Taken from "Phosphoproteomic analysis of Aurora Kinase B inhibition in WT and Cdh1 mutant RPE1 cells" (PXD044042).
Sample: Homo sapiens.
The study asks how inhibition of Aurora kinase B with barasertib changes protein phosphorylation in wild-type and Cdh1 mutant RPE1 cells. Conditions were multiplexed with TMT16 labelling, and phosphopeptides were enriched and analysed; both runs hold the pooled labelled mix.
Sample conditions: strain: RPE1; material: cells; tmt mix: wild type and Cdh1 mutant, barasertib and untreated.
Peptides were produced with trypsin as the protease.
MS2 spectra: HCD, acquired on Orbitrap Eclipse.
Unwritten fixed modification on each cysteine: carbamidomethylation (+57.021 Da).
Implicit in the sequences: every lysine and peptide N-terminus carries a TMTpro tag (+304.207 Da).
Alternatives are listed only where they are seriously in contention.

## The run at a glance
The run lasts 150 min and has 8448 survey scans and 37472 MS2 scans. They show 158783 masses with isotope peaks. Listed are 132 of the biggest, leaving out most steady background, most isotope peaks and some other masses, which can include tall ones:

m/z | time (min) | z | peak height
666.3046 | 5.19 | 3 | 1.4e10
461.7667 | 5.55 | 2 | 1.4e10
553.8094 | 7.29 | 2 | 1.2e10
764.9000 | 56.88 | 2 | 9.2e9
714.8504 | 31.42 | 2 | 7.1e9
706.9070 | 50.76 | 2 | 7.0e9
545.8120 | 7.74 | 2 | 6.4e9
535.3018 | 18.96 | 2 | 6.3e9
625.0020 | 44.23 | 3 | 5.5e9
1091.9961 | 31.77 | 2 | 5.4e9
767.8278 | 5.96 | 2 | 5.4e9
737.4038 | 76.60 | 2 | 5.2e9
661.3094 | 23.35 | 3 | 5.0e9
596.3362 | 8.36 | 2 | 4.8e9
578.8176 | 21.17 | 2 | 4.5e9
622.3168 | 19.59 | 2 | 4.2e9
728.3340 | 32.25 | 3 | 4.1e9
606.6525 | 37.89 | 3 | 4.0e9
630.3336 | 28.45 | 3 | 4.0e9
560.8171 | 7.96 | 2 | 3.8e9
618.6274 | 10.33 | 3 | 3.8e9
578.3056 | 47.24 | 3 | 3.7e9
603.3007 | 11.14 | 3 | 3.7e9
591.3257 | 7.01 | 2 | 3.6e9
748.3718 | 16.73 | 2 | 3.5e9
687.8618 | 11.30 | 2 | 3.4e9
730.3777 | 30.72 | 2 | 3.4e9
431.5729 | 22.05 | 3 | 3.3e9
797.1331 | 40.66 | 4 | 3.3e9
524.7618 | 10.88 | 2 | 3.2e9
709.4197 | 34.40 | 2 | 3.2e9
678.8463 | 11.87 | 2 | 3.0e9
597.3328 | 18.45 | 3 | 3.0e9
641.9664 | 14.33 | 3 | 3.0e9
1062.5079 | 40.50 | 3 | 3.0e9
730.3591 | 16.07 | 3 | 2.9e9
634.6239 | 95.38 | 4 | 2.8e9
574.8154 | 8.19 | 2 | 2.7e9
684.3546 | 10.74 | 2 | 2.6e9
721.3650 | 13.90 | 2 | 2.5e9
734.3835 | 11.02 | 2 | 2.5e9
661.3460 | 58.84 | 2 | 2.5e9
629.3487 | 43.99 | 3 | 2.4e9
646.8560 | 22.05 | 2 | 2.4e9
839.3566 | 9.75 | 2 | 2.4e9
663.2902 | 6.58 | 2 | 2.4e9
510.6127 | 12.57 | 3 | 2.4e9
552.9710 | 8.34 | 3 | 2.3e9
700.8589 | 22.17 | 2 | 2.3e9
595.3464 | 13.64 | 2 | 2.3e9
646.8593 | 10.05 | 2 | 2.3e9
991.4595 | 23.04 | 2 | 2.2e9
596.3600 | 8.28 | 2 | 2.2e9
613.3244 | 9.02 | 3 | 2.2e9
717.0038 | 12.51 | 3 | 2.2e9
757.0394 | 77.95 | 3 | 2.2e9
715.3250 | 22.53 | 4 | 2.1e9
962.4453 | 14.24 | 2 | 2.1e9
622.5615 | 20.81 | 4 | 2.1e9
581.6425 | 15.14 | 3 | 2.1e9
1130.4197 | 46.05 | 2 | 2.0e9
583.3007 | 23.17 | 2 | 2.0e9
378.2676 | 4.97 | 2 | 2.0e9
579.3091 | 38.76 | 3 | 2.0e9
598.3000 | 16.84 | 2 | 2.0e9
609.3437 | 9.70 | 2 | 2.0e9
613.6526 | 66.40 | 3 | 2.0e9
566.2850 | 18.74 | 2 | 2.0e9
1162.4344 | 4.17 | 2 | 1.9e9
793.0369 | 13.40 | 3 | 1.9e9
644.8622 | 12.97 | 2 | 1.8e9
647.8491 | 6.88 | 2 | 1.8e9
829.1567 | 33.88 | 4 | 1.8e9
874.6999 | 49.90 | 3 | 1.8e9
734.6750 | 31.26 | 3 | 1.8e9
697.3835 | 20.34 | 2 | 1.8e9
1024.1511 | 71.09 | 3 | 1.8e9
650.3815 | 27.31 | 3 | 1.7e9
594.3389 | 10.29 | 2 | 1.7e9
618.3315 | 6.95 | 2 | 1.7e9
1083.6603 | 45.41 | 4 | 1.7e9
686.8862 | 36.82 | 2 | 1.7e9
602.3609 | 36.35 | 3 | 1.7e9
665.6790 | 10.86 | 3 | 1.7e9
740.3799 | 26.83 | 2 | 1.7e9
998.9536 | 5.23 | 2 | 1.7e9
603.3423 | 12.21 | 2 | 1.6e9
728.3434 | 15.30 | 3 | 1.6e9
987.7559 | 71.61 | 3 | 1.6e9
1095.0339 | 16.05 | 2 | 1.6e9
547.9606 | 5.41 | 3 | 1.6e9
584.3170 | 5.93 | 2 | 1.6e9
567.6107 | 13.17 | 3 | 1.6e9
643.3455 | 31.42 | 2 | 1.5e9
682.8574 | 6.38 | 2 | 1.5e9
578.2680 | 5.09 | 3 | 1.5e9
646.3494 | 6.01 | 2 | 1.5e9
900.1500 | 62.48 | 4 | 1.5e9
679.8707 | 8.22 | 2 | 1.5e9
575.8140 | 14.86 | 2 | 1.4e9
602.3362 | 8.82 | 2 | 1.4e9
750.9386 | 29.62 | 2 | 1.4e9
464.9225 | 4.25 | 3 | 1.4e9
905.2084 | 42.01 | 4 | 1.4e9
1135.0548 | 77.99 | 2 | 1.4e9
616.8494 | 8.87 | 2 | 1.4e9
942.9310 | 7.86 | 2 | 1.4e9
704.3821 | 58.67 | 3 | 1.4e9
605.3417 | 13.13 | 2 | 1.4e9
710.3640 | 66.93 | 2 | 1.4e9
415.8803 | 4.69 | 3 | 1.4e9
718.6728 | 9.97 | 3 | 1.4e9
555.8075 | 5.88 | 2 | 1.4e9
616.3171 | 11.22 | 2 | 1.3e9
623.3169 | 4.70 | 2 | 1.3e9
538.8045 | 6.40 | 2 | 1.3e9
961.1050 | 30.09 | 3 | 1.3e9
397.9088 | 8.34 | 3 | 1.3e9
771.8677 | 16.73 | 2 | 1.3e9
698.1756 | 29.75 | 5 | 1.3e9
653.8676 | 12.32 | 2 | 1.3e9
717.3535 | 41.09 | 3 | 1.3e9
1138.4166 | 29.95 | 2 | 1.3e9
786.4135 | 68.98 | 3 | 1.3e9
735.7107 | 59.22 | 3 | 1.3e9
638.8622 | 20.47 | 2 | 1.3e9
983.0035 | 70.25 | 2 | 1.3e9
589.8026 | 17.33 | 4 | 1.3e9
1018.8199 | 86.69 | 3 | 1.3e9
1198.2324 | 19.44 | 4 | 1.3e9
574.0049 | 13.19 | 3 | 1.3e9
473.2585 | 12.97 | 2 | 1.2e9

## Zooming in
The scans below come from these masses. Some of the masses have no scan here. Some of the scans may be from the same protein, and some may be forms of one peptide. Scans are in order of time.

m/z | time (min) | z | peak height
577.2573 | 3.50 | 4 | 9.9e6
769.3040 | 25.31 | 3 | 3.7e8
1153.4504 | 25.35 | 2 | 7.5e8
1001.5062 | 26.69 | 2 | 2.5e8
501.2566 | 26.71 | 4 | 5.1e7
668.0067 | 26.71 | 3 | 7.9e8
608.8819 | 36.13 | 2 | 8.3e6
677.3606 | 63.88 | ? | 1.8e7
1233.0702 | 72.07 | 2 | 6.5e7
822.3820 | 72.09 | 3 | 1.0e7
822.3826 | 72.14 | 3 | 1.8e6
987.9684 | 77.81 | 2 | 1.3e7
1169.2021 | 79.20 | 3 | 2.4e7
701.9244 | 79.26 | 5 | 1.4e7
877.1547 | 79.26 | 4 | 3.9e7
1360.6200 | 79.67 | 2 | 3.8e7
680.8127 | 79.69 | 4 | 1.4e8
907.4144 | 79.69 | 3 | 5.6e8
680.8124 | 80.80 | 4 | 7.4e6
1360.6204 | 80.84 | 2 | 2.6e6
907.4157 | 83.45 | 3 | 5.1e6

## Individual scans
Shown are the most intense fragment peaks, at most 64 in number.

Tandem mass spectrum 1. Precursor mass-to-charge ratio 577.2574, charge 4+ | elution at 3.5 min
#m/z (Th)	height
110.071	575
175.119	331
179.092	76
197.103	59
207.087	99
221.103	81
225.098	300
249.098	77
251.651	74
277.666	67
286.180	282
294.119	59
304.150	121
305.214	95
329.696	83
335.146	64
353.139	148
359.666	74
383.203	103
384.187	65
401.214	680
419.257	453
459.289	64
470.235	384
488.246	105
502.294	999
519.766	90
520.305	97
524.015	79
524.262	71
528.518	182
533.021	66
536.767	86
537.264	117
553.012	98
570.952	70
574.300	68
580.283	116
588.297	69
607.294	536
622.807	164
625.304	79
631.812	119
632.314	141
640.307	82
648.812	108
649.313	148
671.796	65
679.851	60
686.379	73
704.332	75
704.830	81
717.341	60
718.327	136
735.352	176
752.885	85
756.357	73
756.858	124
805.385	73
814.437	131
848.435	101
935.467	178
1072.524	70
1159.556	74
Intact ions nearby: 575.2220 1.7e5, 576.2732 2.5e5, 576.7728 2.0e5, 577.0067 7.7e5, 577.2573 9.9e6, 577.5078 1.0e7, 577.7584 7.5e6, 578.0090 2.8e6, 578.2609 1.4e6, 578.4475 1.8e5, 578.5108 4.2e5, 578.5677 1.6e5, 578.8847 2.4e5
Assignments:
m/z 110.071: imm. H
m/z 175.119: y(1)
m/z 197.103: HS-CO internal
m/z 207.087: HS-H2O internal
m/z 225.098: HS internal
m/z 304.150: y(5)-H3PO4^2+
m/z 305.214: tag ion
m/z 353.139: y(5)^2+
m/z 383.203: y(3)-H2O
m/z 384.187: y(3)-NH3
m/z 401.214: y(3)
m/z 419.257: b(1)
m/z 470.235: y(4)-H3PO4
m/z 502.294: b(2)-H3PO4
m/z 519.766: b(7)-H3PO4^2+
m/z 536.767: y(9)-H3PO4^2+
m/z 580.283: y(10)-H3PO4^2+
m/z 588.297: b(8)-H3PO4^2+
m/z 607.294: y(5)-H3PO4
m/z 631.812: b(9)-H3PO4^2+
m/z 632.314: b(9)-H3PO4^2+ iso1
m/z 648.812: y(11)-H3PO4^2+
m/z 649.313: y(11)-H3PO4^2+ iso1
m/z 671.796: b(9)-H2O^2+
m/z 686.379: b(4)-H3PO4
m/z 735.352: y(6)-H3PO4
m/z 756.357: y(13)-H3PO4^2+
m/z 756.858: y(13)-H3PO4^2+ iso1
m/z 814.437: b(5)-H3PO4
m/z 848.435: y(7)-H3PO4
m/z 935.467: y(8)-H3PO4
m/z 1072.524: y(9)-H3PO4
m/z 1159.556: y(10)-H3PO4
Peptide call: NT(ph)PSQHSHSIQHS(ph)PER
Assignment confidence: 80%
Competing matches: NTPS(ph)QHSHSIQHS(ph)PER (15%)

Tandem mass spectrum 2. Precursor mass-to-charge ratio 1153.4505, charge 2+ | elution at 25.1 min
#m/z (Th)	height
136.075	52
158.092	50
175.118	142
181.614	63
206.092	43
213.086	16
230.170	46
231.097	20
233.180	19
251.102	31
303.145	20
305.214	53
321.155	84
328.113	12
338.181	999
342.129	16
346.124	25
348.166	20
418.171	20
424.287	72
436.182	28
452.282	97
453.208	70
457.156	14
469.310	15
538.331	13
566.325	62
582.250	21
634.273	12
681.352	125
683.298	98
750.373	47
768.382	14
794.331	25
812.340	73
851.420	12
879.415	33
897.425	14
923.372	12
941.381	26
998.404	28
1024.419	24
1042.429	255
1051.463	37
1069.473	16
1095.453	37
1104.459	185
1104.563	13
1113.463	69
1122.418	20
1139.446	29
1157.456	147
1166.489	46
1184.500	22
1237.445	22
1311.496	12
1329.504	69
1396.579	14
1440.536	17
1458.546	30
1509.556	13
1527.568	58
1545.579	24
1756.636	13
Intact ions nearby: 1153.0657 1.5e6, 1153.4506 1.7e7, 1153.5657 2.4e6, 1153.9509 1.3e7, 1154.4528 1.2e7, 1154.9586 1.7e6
Assignments:
m/z 136.075: imm. Y
m/z 158.092: y(1)-NH3
m/z 175.118: y(1)
m/z 213.086: TE-H2O internal
m/z 231.097: TE internal
m/z 305.214: tag ion
m/z 321.155: y(2)-NH3
m/z 328.113: DTE-H2O internal
m/z 338.181: y(2)
m/z 346.124: DTE internal
m/z 424.287: a(1)
m/z 436.182: y(3)-NH3
m/z 452.282: b(1)
m/z 453.208: y(3)
m/z 538.331: a(2)
m/z 566.325: b(2)
m/z 582.250: y(4)
m/z 681.352: b(3)
m/z 683.298: y(5)
m/z 750.373: b(4)-H3PO4
m/z 794.331: y(6)-H2O
m/z 812.340: y(6)
m/z 879.415: b(5)-H3PO4
m/z 923.372: y(7)-H2O
m/z 941.381: y(7)
m/z 1024.419: y(8)-H2O
m/z 1042.429: y(8)
m/z 1051.463: b(7)-H3PO4
m/z 1104.459: precursor-H3PO4^2+
m/z 1139.446: y(9)-H2O
m/z 1157.456: y(9)
m/z 1166.489: b(8)-H3PO4
m/z 1311.496: y(11)-H2O
m/z 1329.504: y(11)
m/z 1396.579: b(10)-H3PO4
m/z 1440.536: y(12)-H2O
m/z 1458.546: y(12)
m/z 1527.568: y(13)-H3PO4
m/z 1756.636: y(15)-H3PO4
Peptide call: FNDS(ph)EGDDTEETEDYR
Assignment confidence: 95%
Competing matches: -

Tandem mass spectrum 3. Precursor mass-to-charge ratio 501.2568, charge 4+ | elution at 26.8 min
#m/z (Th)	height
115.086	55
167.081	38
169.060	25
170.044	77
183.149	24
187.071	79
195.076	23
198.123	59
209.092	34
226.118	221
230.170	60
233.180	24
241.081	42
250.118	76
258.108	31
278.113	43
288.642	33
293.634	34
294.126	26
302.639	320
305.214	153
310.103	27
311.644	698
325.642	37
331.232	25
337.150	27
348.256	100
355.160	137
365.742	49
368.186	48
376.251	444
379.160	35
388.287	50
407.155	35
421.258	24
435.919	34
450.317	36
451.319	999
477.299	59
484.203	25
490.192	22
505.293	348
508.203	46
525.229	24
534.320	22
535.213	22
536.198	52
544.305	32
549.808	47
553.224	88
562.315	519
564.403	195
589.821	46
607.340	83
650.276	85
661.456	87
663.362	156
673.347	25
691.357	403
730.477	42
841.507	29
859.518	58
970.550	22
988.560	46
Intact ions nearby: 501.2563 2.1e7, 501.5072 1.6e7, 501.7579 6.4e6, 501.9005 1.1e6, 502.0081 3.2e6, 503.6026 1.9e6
Assignments:
m/z 169.060: EG-H2O internal
m/z 187.071: EG internal
m/z 198.123: PQ-CO internal
m/z 226.118: PQ internal
m/z 258.108: QE internal
m/z 305.214: tag ion
m/z 331.232: y(3)^2+
m/z 337.150: EPQ-H2O internal
m/z 348.256: a(1)
m/z 355.160: EPQ internal
m/z 365.742: y(4)-H3PO4^2+
m/z 376.251: b(1)
m/z 451.319: y(1)
m/z 477.299: a(2)
m/z 484.203: EPQE internal
m/z 505.293: b(2)
m/z 534.320: a(3)
m/z 544.305: b(3)-H2O
m/z 562.315: b(3)
m/z 564.403: y(2)
m/z 607.340: y(8)-H3PO4^2+
m/z 661.456: y(3)
m/z 663.362: a(4)
m/z 673.347: b(4)-H2O
m/z 691.357: b(4)
m/z 730.477: y(4)-H3PO4
m/z 859.518: y(5)-H3PO4
m/z 988.560: y(6)-H3PO4
Peptide call: AEGEPQEES(ph)PLK
Assignment confidence: 99%
Competing matches: -

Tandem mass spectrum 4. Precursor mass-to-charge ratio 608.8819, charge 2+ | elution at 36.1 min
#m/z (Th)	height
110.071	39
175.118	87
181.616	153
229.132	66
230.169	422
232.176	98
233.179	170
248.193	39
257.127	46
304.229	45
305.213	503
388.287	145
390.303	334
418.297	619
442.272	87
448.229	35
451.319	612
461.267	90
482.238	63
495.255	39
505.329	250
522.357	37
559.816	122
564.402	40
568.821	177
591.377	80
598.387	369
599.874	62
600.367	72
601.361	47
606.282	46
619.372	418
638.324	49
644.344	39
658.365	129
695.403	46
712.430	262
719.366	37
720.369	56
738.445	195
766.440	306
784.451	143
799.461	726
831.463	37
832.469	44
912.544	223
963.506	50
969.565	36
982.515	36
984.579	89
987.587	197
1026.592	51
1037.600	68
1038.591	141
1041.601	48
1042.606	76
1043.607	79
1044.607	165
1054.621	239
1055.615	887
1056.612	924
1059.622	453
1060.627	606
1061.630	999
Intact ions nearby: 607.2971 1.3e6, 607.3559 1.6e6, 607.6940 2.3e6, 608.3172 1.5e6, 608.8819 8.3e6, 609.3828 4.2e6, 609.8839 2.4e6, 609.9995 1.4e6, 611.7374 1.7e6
Assignments: none
Peptide call: no reliable match

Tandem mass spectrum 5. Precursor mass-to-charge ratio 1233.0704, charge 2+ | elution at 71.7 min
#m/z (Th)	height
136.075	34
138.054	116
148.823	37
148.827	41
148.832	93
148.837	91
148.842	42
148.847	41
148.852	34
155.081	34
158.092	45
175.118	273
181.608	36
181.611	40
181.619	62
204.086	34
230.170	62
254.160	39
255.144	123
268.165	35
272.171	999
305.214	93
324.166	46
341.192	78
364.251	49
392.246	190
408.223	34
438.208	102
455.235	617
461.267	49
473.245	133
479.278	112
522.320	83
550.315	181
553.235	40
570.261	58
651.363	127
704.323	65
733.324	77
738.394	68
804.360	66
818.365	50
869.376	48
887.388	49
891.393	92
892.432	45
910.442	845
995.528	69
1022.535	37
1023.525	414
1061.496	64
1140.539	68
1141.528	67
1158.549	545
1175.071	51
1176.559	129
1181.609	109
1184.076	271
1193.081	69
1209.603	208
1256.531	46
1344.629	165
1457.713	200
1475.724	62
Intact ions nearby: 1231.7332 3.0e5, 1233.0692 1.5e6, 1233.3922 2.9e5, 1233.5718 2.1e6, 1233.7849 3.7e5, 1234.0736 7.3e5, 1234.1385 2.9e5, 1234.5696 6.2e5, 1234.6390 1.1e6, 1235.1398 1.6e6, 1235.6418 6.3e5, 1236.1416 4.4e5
Assignments:
m/z 136.075: imm. Y
m/z 155.081: PG internal
m/z 158.092: y(1)-NH3
m/z 175.118: y(1)
m/z 254.160: y(2)-H2O
m/z 255.144: y(2)-NH3
m/z 268.165: PGL internal
m/z 272.171: y(2)
m/z 305.214: tag ion
m/z 341.192: y(3)-H3PO4
m/z 364.251: a(1)
m/z 392.246: b(1)
m/z 455.235: y(4)-H3PO4
m/z 461.267: b(2)-H2O
m/z 479.278: b(2)
m/z 522.320: a(3)
m/z 550.315: b(3)
m/z 570.261: y(5)-H3PO4
m/z 651.363: b(4)
m/z 733.324: y(6)-H3PO4
m/z 738.394: b(5)
m/z 804.360: y(7)-H3PO4
m/z 891.393: y(8)-H3PO4
m/z 892.432: b(7)-H2O
m/z 910.442: b(7)
m/z 995.528: a(8)
m/z 1023.525: b(8)
m/z 1061.496: y(10)-H3PO4
m/z 1158.549: y(11)-H3PO4
m/z 1181.609: a(9)
m/z 1184.076: precursor-H3PO4^2+
m/z 1209.603: b(9)
m/z 1256.531: y(11)
m/z 1344.629: y(12)-H3PO4
m/z 1457.713: y(13)-H3PO4
Peptide call: SSATSGDIWPGLSAYDNS(ph)PR
Assignment confidence: 99%
Competing matches: -

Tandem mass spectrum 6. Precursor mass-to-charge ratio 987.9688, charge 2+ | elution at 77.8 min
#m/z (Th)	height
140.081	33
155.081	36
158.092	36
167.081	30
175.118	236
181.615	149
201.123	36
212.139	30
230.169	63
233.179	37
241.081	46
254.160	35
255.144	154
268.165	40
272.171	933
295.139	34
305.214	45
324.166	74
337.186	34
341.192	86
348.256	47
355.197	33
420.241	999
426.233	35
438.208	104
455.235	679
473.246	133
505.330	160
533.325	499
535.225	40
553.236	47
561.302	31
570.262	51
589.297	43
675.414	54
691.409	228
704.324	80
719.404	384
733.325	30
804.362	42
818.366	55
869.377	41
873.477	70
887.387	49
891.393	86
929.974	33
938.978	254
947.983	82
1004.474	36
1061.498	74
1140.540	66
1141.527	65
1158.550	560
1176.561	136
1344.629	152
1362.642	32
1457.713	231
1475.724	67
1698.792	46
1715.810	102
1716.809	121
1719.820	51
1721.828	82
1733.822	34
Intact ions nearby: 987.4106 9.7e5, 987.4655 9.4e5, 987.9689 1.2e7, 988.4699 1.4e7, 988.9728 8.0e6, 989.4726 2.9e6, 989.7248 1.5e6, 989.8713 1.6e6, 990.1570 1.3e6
Relative to scan 5, the neutral mass is about 490.20 Da lighter. Shared peaks include scan 5's y(1) and y(2). Moved by the same mass: scan 5's b(7) to 420.241 (b(1) here), b(8) to 533.325 (b(2) here), b(9) to 719.404 (b(3) here).
Assignments:
m/z 155.081: PG internal
m/z 158.092: y(1)-NH3
m/z 175.118: y(1)
m/z 201.123: LS internal
m/z 254.160: y(2)-H2O
m/z 255.144: y(2)-NH3
m/z 268.165: PGL internal
m/z 272.171: y(2)
m/z 305.214: tag ion
m/z 341.192: y(3)-H3PO4
m/z 355.197: PGLS internal
m/z 420.241: b(1)
m/z 426.233: PGLSA internal
m/z 455.235: y(4)-H3PO4
m/z 505.330: a(2)
m/z 533.325: b(2)
m/z 570.262: y(5)-H3PO4
m/z 589.297: PGLSAY internal
m/z 691.409: a(3)
m/z 719.404: b(3)
m/z 733.325: y(6)-H3PO4
m/z 804.362: y(7)-H3PO4
m/z 873.477: b(5)
m/z 891.393: y(8)-H3PO4
m/z 938.978: precursor-H3PO4^2+
m/z 1004.474: y(9)-H3PO4
m/z 1061.498: y(10)-H3PO4
m/z 1158.550: y(11)-H3PO4
m/z 1344.629: y(12)-H3PO4
m/z 1457.713: y(13)-H3PO4
Peptide call: DIWPGLSAYDNS(ph)PR
Assignment confidence: 99%
Competing matches: -

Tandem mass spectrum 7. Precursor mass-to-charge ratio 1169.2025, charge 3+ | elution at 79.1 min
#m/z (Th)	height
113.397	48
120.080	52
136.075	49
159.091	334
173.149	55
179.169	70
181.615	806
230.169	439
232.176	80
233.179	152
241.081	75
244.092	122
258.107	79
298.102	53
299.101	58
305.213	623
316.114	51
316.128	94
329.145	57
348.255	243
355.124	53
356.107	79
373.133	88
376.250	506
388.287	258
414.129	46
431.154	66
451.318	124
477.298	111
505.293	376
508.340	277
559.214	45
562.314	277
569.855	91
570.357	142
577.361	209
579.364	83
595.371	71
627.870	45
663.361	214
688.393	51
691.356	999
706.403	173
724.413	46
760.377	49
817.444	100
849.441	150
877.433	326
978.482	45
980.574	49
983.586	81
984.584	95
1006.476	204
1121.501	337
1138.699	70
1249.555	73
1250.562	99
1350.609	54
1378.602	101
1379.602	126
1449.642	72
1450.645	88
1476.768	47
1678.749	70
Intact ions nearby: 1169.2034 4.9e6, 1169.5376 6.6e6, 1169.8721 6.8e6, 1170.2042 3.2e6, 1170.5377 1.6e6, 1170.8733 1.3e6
Assignments:
m/z 120.080: imm. F
m/z 136.075: imm. Y
m/z 159.091: imm. W
m/z 244.092: DQ internal
m/z 258.107: QE internal
m/z 298.102: EGE-H2O internal
m/z 305.213: tag ion
m/z 316.114: EGE internal
m/z 316.128: EW internal
m/z 329.145: QEA internal
m/z 348.255: a(1)
m/z 355.124: EDQ-H2O internal
m/z 373.133: EDQ internal
m/z 376.250: b(1)
m/z 431.154: WED internal
m/z 451.318: y(1)
m/z 477.298: a(2)
m/z 505.293: b(2)
m/z 508.340: y(2)
m/z 559.214: WEDQ internal
m/z 562.314: b(3)
m/z 569.855: y(5)-H3PO4^2+
m/z 577.361: y(3)-H3PO4
m/z 663.361: a(4)
m/z 691.356: b(4)
m/z 706.403: y(4)-H3PO4
m/z 849.441: a(5)
m/z 877.433: b(5)
m/z 978.482: a(6)
m/z 1006.476: b(6)
m/z 1121.501: b(7)
m/z 1138.699: y(5)-H3PO4
m/z 1249.555: b(8)
m/z 1250.562: y(15)^2+
m/z 1350.609: a(9)
m/z 1378.602: b(9)
m/z 1379.602: b(9) iso1
m/z 1449.642: b(10)
m/z 1450.645: b(19)-H3PO4^2+
Peptide call: AEGEWEDQEALDYFS(ph)DKES(ph)GK
Assignment confidence: 55%
Competing matches: AEGEWEDQEALDY(ph)FSDKES(ph)GK (30%); AEGEWEDQEALDY(ph)FS(ph)DKESGK (10%)

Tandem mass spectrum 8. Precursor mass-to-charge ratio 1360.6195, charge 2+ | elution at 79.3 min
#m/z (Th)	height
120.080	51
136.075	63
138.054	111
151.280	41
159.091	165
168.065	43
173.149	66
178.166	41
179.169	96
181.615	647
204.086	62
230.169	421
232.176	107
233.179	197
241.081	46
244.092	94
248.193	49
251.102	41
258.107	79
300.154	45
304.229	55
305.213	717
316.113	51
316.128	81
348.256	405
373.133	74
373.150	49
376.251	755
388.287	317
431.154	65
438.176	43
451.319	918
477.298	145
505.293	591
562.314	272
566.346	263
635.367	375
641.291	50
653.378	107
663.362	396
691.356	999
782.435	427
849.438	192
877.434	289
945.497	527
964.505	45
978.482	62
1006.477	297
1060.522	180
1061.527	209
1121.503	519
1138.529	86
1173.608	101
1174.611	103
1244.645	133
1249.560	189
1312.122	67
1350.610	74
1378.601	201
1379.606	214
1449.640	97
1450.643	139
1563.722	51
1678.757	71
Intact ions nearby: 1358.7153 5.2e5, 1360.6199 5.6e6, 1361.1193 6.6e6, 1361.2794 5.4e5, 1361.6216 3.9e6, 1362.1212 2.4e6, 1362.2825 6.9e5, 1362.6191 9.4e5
Assignments:
m/z 120.080: imm. F
m/z 136.075: imm. Y
m/z 159.091: imm. W
m/z 244.092: DQ internal
m/z 258.107: QE internal
m/z 300.154: ALD internal
m/z 305.213: tag ion
m/z 316.113: EGE internal
m/z 316.128: EW internal
m/z 348.256: a(1)
m/z 373.133: EDQ internal
m/z 373.150: GEW internal
m/z 376.251: b(1)
m/z 431.154: WED internal
m/z 451.319: y(1)
m/z 477.298: a(2)
m/z 505.293: b(2)
m/z 562.314: b(3)
m/z 566.346: y(2)
m/z 635.367: y(3)-H3PO4
m/z 663.362: a(4)
m/z 691.356: b(4)
m/z 782.435: y(4)-H3PO4
m/z 849.438: a(5)
m/z 877.434: b(5)
m/z 945.497: y(5)-H3PO4
m/z 978.482: a(6)
m/z 1006.477: b(6)
m/z 1060.522: y(6)-H3PO4
m/z 1061.527: y(6)-H3PO4 iso1
m/z 1121.503: b(7)
m/z 1173.608: y(7)-H3PO4
m/z 1174.611: y(7)-H3PO4 iso1
m/z 1244.645: y(8)-H3PO4
m/z 1249.560: b(8)
m/z 1350.610: a(9)
m/z 1378.601: b(9)
m/z 1379.606: b(9) iso1
m/z 1449.640: b(10)
m/z 1450.643: b(10) iso1
Peptide call: AEGEWEDQEALDYFS(ph)DK
Assignment confidence: 99%
Competing matches: -

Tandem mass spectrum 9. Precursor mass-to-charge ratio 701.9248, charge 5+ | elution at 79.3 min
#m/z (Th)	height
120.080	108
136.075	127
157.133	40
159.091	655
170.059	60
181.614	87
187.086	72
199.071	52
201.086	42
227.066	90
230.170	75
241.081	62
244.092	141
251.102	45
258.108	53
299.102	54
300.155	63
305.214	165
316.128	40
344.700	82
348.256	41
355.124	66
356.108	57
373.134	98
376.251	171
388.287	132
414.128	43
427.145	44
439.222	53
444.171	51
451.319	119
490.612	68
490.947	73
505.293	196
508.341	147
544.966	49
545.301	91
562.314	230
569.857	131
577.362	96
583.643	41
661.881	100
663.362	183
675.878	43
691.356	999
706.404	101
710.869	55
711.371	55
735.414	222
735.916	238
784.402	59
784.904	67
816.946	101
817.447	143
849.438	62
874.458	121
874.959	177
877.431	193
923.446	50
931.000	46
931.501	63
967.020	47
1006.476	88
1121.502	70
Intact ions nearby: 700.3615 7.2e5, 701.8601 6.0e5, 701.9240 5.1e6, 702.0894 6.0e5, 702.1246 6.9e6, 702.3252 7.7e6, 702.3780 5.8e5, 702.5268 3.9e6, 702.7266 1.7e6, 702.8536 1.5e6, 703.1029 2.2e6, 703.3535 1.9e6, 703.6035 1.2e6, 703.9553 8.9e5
Against scan 8, this peptide measures about 785.36 Da heavier. Shared peaks include scan 8's b(1), b(2), b(3), b(4), b(5), b(6), b(7) and y(1).
Assignments:
m/z 120.080: imm. F
m/z 136.075: imm. Y
m/z 159.091: imm. W
m/z 201.086: EA internal
m/z 244.092: DQ internal
m/z 258.108: QE internal
m/z 300.155: ALD internal
m/z 305.214: tag ion
m/z 316.128: EW internal
m/z 348.256: a(1)
m/z 355.124: EDQ-H2O internal
m/z 373.134: EDQ internal
m/z 376.251: b(1)
m/z 444.171: DQEA internal
m/z 451.319: y(1)
m/z 505.293: b(2)
m/z 508.341: y(2)
m/z 562.314: b(3)
m/z 569.857: y(5)-H3PO4^2+
m/z 577.362: y(3)-H3PO4
m/z 663.362: a(4)
m/z 691.356: b(4)
m/z 706.404: y(4)-H3PO4
m/z 710.869: y(7)-H3PO4^2+
m/z 711.371: y(7)-H3PO4^2+ iso1
m/z 784.402: y(8)-H3PO4^2+
m/z 784.904: y(8)-H3PO4^2+ iso1
m/z 849.438: a(5)
m/z 877.431: b(5)
m/z 923.446: y(10)-H3PO4^2+
m/z 1006.476: b(6)
m/z 1121.502: b(7)
Peptide call: AEGEWEDQEALDYFS(ph)DKES(ph)GK
Assignment confidence: 98%
Competing matches: -

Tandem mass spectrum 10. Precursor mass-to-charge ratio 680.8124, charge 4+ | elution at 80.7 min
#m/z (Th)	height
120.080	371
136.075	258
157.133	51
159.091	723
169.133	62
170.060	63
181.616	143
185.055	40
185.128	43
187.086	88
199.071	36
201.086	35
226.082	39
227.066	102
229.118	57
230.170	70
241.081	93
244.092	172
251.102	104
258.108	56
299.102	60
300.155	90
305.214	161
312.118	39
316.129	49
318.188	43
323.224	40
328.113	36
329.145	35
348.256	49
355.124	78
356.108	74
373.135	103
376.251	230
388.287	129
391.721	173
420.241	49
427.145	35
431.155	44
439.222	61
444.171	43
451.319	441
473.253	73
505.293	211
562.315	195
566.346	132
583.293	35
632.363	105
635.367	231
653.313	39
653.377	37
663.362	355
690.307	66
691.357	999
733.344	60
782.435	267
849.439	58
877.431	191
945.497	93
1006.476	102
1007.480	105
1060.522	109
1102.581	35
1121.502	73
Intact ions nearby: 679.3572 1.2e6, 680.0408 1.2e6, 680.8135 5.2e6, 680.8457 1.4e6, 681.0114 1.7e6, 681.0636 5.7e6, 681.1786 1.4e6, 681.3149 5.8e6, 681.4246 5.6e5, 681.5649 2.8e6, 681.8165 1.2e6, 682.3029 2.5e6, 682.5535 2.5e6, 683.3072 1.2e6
Same neutral mass as scan 8, in a different charge state. Shared peaks include scan 8's b(2), b(3), b(4), b(5), b(6), b(7), y(1) and y(2).
Assignments:
m/z 120.080: imm. F
m/z 136.075: imm. Y
m/z 157.133: AL-CO internal
m/z 159.091: imm. W
m/z 185.128: AL internal
m/z 201.086: EA internal
m/z 229.118: LD internal
m/z 244.092: DQ internal
m/z 258.108: QE internal
m/z 300.155: ALD internal
m/z 305.214: tag ion
m/z 316.129: EW internal
m/z 318.188: y(3)-H3PO4^2+
m/z 329.145: QEA internal
m/z 348.256: a(1)
m/z 355.124: EDQ-H2O internal
m/z 373.135: EDQ internal
m/z 376.251: b(1)
m/z 391.721: y(4)-H3PO4^2+
m/z 431.155: WED internal
m/z 444.171: DQEA internal
m/z 451.319: y(1)
m/z 473.253: y(5)-H3PO4^2+
m/z 505.293: b(2)
m/z 562.315: b(3)
m/z 566.346: y(2)
m/z 635.367: y(3)-H3PO4
m/z 663.362: a(4)
m/z 691.357: b(4)
m/z 733.344: y(3)
m/z 782.435: y(4)-H3PO4
m/z 849.439: a(5)
m/z 877.431: b(5)
m/z 945.497: y(5)-H3PO4
m/z 1006.476: b(6)
m/z 1007.480: b(6) iso1
m/z 1060.522: y(6)-H3PO4
m/z 1121.502: b(7)
Peptide call: AEGEWEDQEALDYFS(ph)DK
Assignment confidence: 99%
Competing matches: -

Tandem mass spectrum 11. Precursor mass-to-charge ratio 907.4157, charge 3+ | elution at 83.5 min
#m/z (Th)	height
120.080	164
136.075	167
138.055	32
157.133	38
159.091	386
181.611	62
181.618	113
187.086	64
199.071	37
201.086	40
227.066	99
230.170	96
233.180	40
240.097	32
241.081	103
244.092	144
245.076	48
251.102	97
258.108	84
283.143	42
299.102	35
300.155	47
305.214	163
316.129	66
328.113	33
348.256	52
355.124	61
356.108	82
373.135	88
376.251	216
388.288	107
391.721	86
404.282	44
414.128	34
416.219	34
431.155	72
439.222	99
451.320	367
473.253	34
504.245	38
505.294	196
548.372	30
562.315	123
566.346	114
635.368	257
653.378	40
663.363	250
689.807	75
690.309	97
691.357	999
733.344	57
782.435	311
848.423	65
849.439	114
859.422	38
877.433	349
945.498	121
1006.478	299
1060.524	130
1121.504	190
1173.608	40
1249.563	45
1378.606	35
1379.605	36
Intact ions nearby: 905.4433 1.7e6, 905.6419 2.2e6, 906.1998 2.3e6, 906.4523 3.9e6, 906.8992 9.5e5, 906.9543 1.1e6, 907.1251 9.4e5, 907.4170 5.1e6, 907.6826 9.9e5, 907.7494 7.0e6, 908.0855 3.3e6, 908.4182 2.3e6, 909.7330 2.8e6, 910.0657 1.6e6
Same neutral mass as scan 8, at another charge, but 4 min later. The peaks in common include scan 8's b(4), b(5), b(6), b(7), b(8), b(9), y(1) and y(2).
Assignments:
m/z 120.080: imm. F
m/z 136.075: imm. Y
m/z 159.091: imm. W
m/z 201.086: EA internal
m/z 227.066: ED-H2O internal
m/z 240.097: QE-H2O internal
m/z 244.092: DQ internal
m/z 245.076: ED internal
m/z 258.108: QE internal
m/z 300.155: ALD internal
m/z 305.214: tag ion
m/z 316.129: EW internal
m/z 348.256: a(1)
m/z 355.124: EDQ-H2O internal
m/z 373.135: EDQ internal
m/z 376.251: b(1)
m/z 391.721: y(4)-H3PO4^2+
m/z 431.155: WED internal
m/z 451.320: y(1)
m/z 473.253: y(5)-H3PO4^2+
m/z 505.294: b(2)
m/z 562.315: b(3)
m/z 566.346: y(2)
m/z 635.368: y(3)-H3PO4
m/z 663.363: a(4)
m/z 691.357: b(4)
m/z 733.344: y(3)
m/z 782.435: y(4)-H3PO4
m/z 849.439: a(5)
m/z 859.422: b(5)-H2O
m/z 877.433: b(5)
m/z 945.498: y(5)-H3PO4
m/z 1006.478: b(6)
m/z 1060.524: y(6)-H3PO4
m/z 1121.504: b(7)
m/z 1173.608: y(7)-H3PO4
m/z 1249.563: b(8)
m/z 1378.606: b(9)
m/z 1379.605: b(9) iso1
Peptide call: AEGEWEDQEALDYFS(ph)DK
Assignment confidence: 99%
Competing matches: -

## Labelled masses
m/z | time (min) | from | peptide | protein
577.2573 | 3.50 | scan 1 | NT(ph)PSQHSHSIQHS(ph)PER (site uncertain) | BCLAF1
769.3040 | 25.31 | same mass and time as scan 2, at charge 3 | FNDS(ph)EGDDTEETEDYR | BCLAF1
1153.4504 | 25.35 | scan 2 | FNDS(ph)EGDDTEETEDYR | BCLAF1
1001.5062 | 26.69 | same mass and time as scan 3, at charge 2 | AEGEPQEES(ph)PLK | BCLAF1
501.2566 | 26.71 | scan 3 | AEGEPQEES(ph)PLK | BCLAF1
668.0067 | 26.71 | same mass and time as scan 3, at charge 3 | AEGEPQEES(ph)PLK | BCLAF1
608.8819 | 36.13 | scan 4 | unassigned | -
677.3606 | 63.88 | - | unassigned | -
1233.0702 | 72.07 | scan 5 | SSATSGDIWPGLSAYDNS(ph)PR | BCLAF1
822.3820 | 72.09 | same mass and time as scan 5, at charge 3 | SSATSGDIWPGLSAYDNS(ph)PR | BCLAF1
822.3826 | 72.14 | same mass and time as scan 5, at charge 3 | SSATSGDIWPGLSAYDNS(ph)PR | BCLAF1
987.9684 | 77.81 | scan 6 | DIWPGLSAYDNS(ph)PR | BCLAF1
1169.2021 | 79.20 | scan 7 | AEGEWEDQEALDYFS(ph)DKES(ph)GK (site uncertain) | BCLAF1
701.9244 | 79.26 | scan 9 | AEGEWEDQEALDYFS(ph)DKES(ph)GK | BCLAF1
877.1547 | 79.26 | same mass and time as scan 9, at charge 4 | AEGEWEDQEALDYFS(ph)DKES(ph)GK | BCLAF1
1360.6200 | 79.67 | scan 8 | AEGEWEDQEALDYFS(ph)DK | BCLAF1
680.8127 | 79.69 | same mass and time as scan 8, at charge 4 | AEGEWEDQEALDYFS(ph)DK | BCLAF1
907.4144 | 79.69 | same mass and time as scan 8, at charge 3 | AEGEWEDQEALDYFS(ph)DK | BCLAF1
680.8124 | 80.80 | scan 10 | AEGEWEDQEALDYFS(ph)DK | BCLAF1
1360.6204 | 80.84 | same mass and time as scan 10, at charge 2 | AEGEWEDQEALDYFS(ph)DK | BCLAF1
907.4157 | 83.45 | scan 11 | AEGEWEDQEALDYFS(ph)DK | BCLAF1

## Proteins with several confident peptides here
- Scans 1, 2, 3, 5, 6, 7, 8, 9, 10 and 11: 7 peptides of Bcl-2-associated transcription factor 1 (BCLAF1, Q9NYF8). These scans cover residues 169-180, 205-224, 256-271, 371-391 and 394-409 of its 920 residues.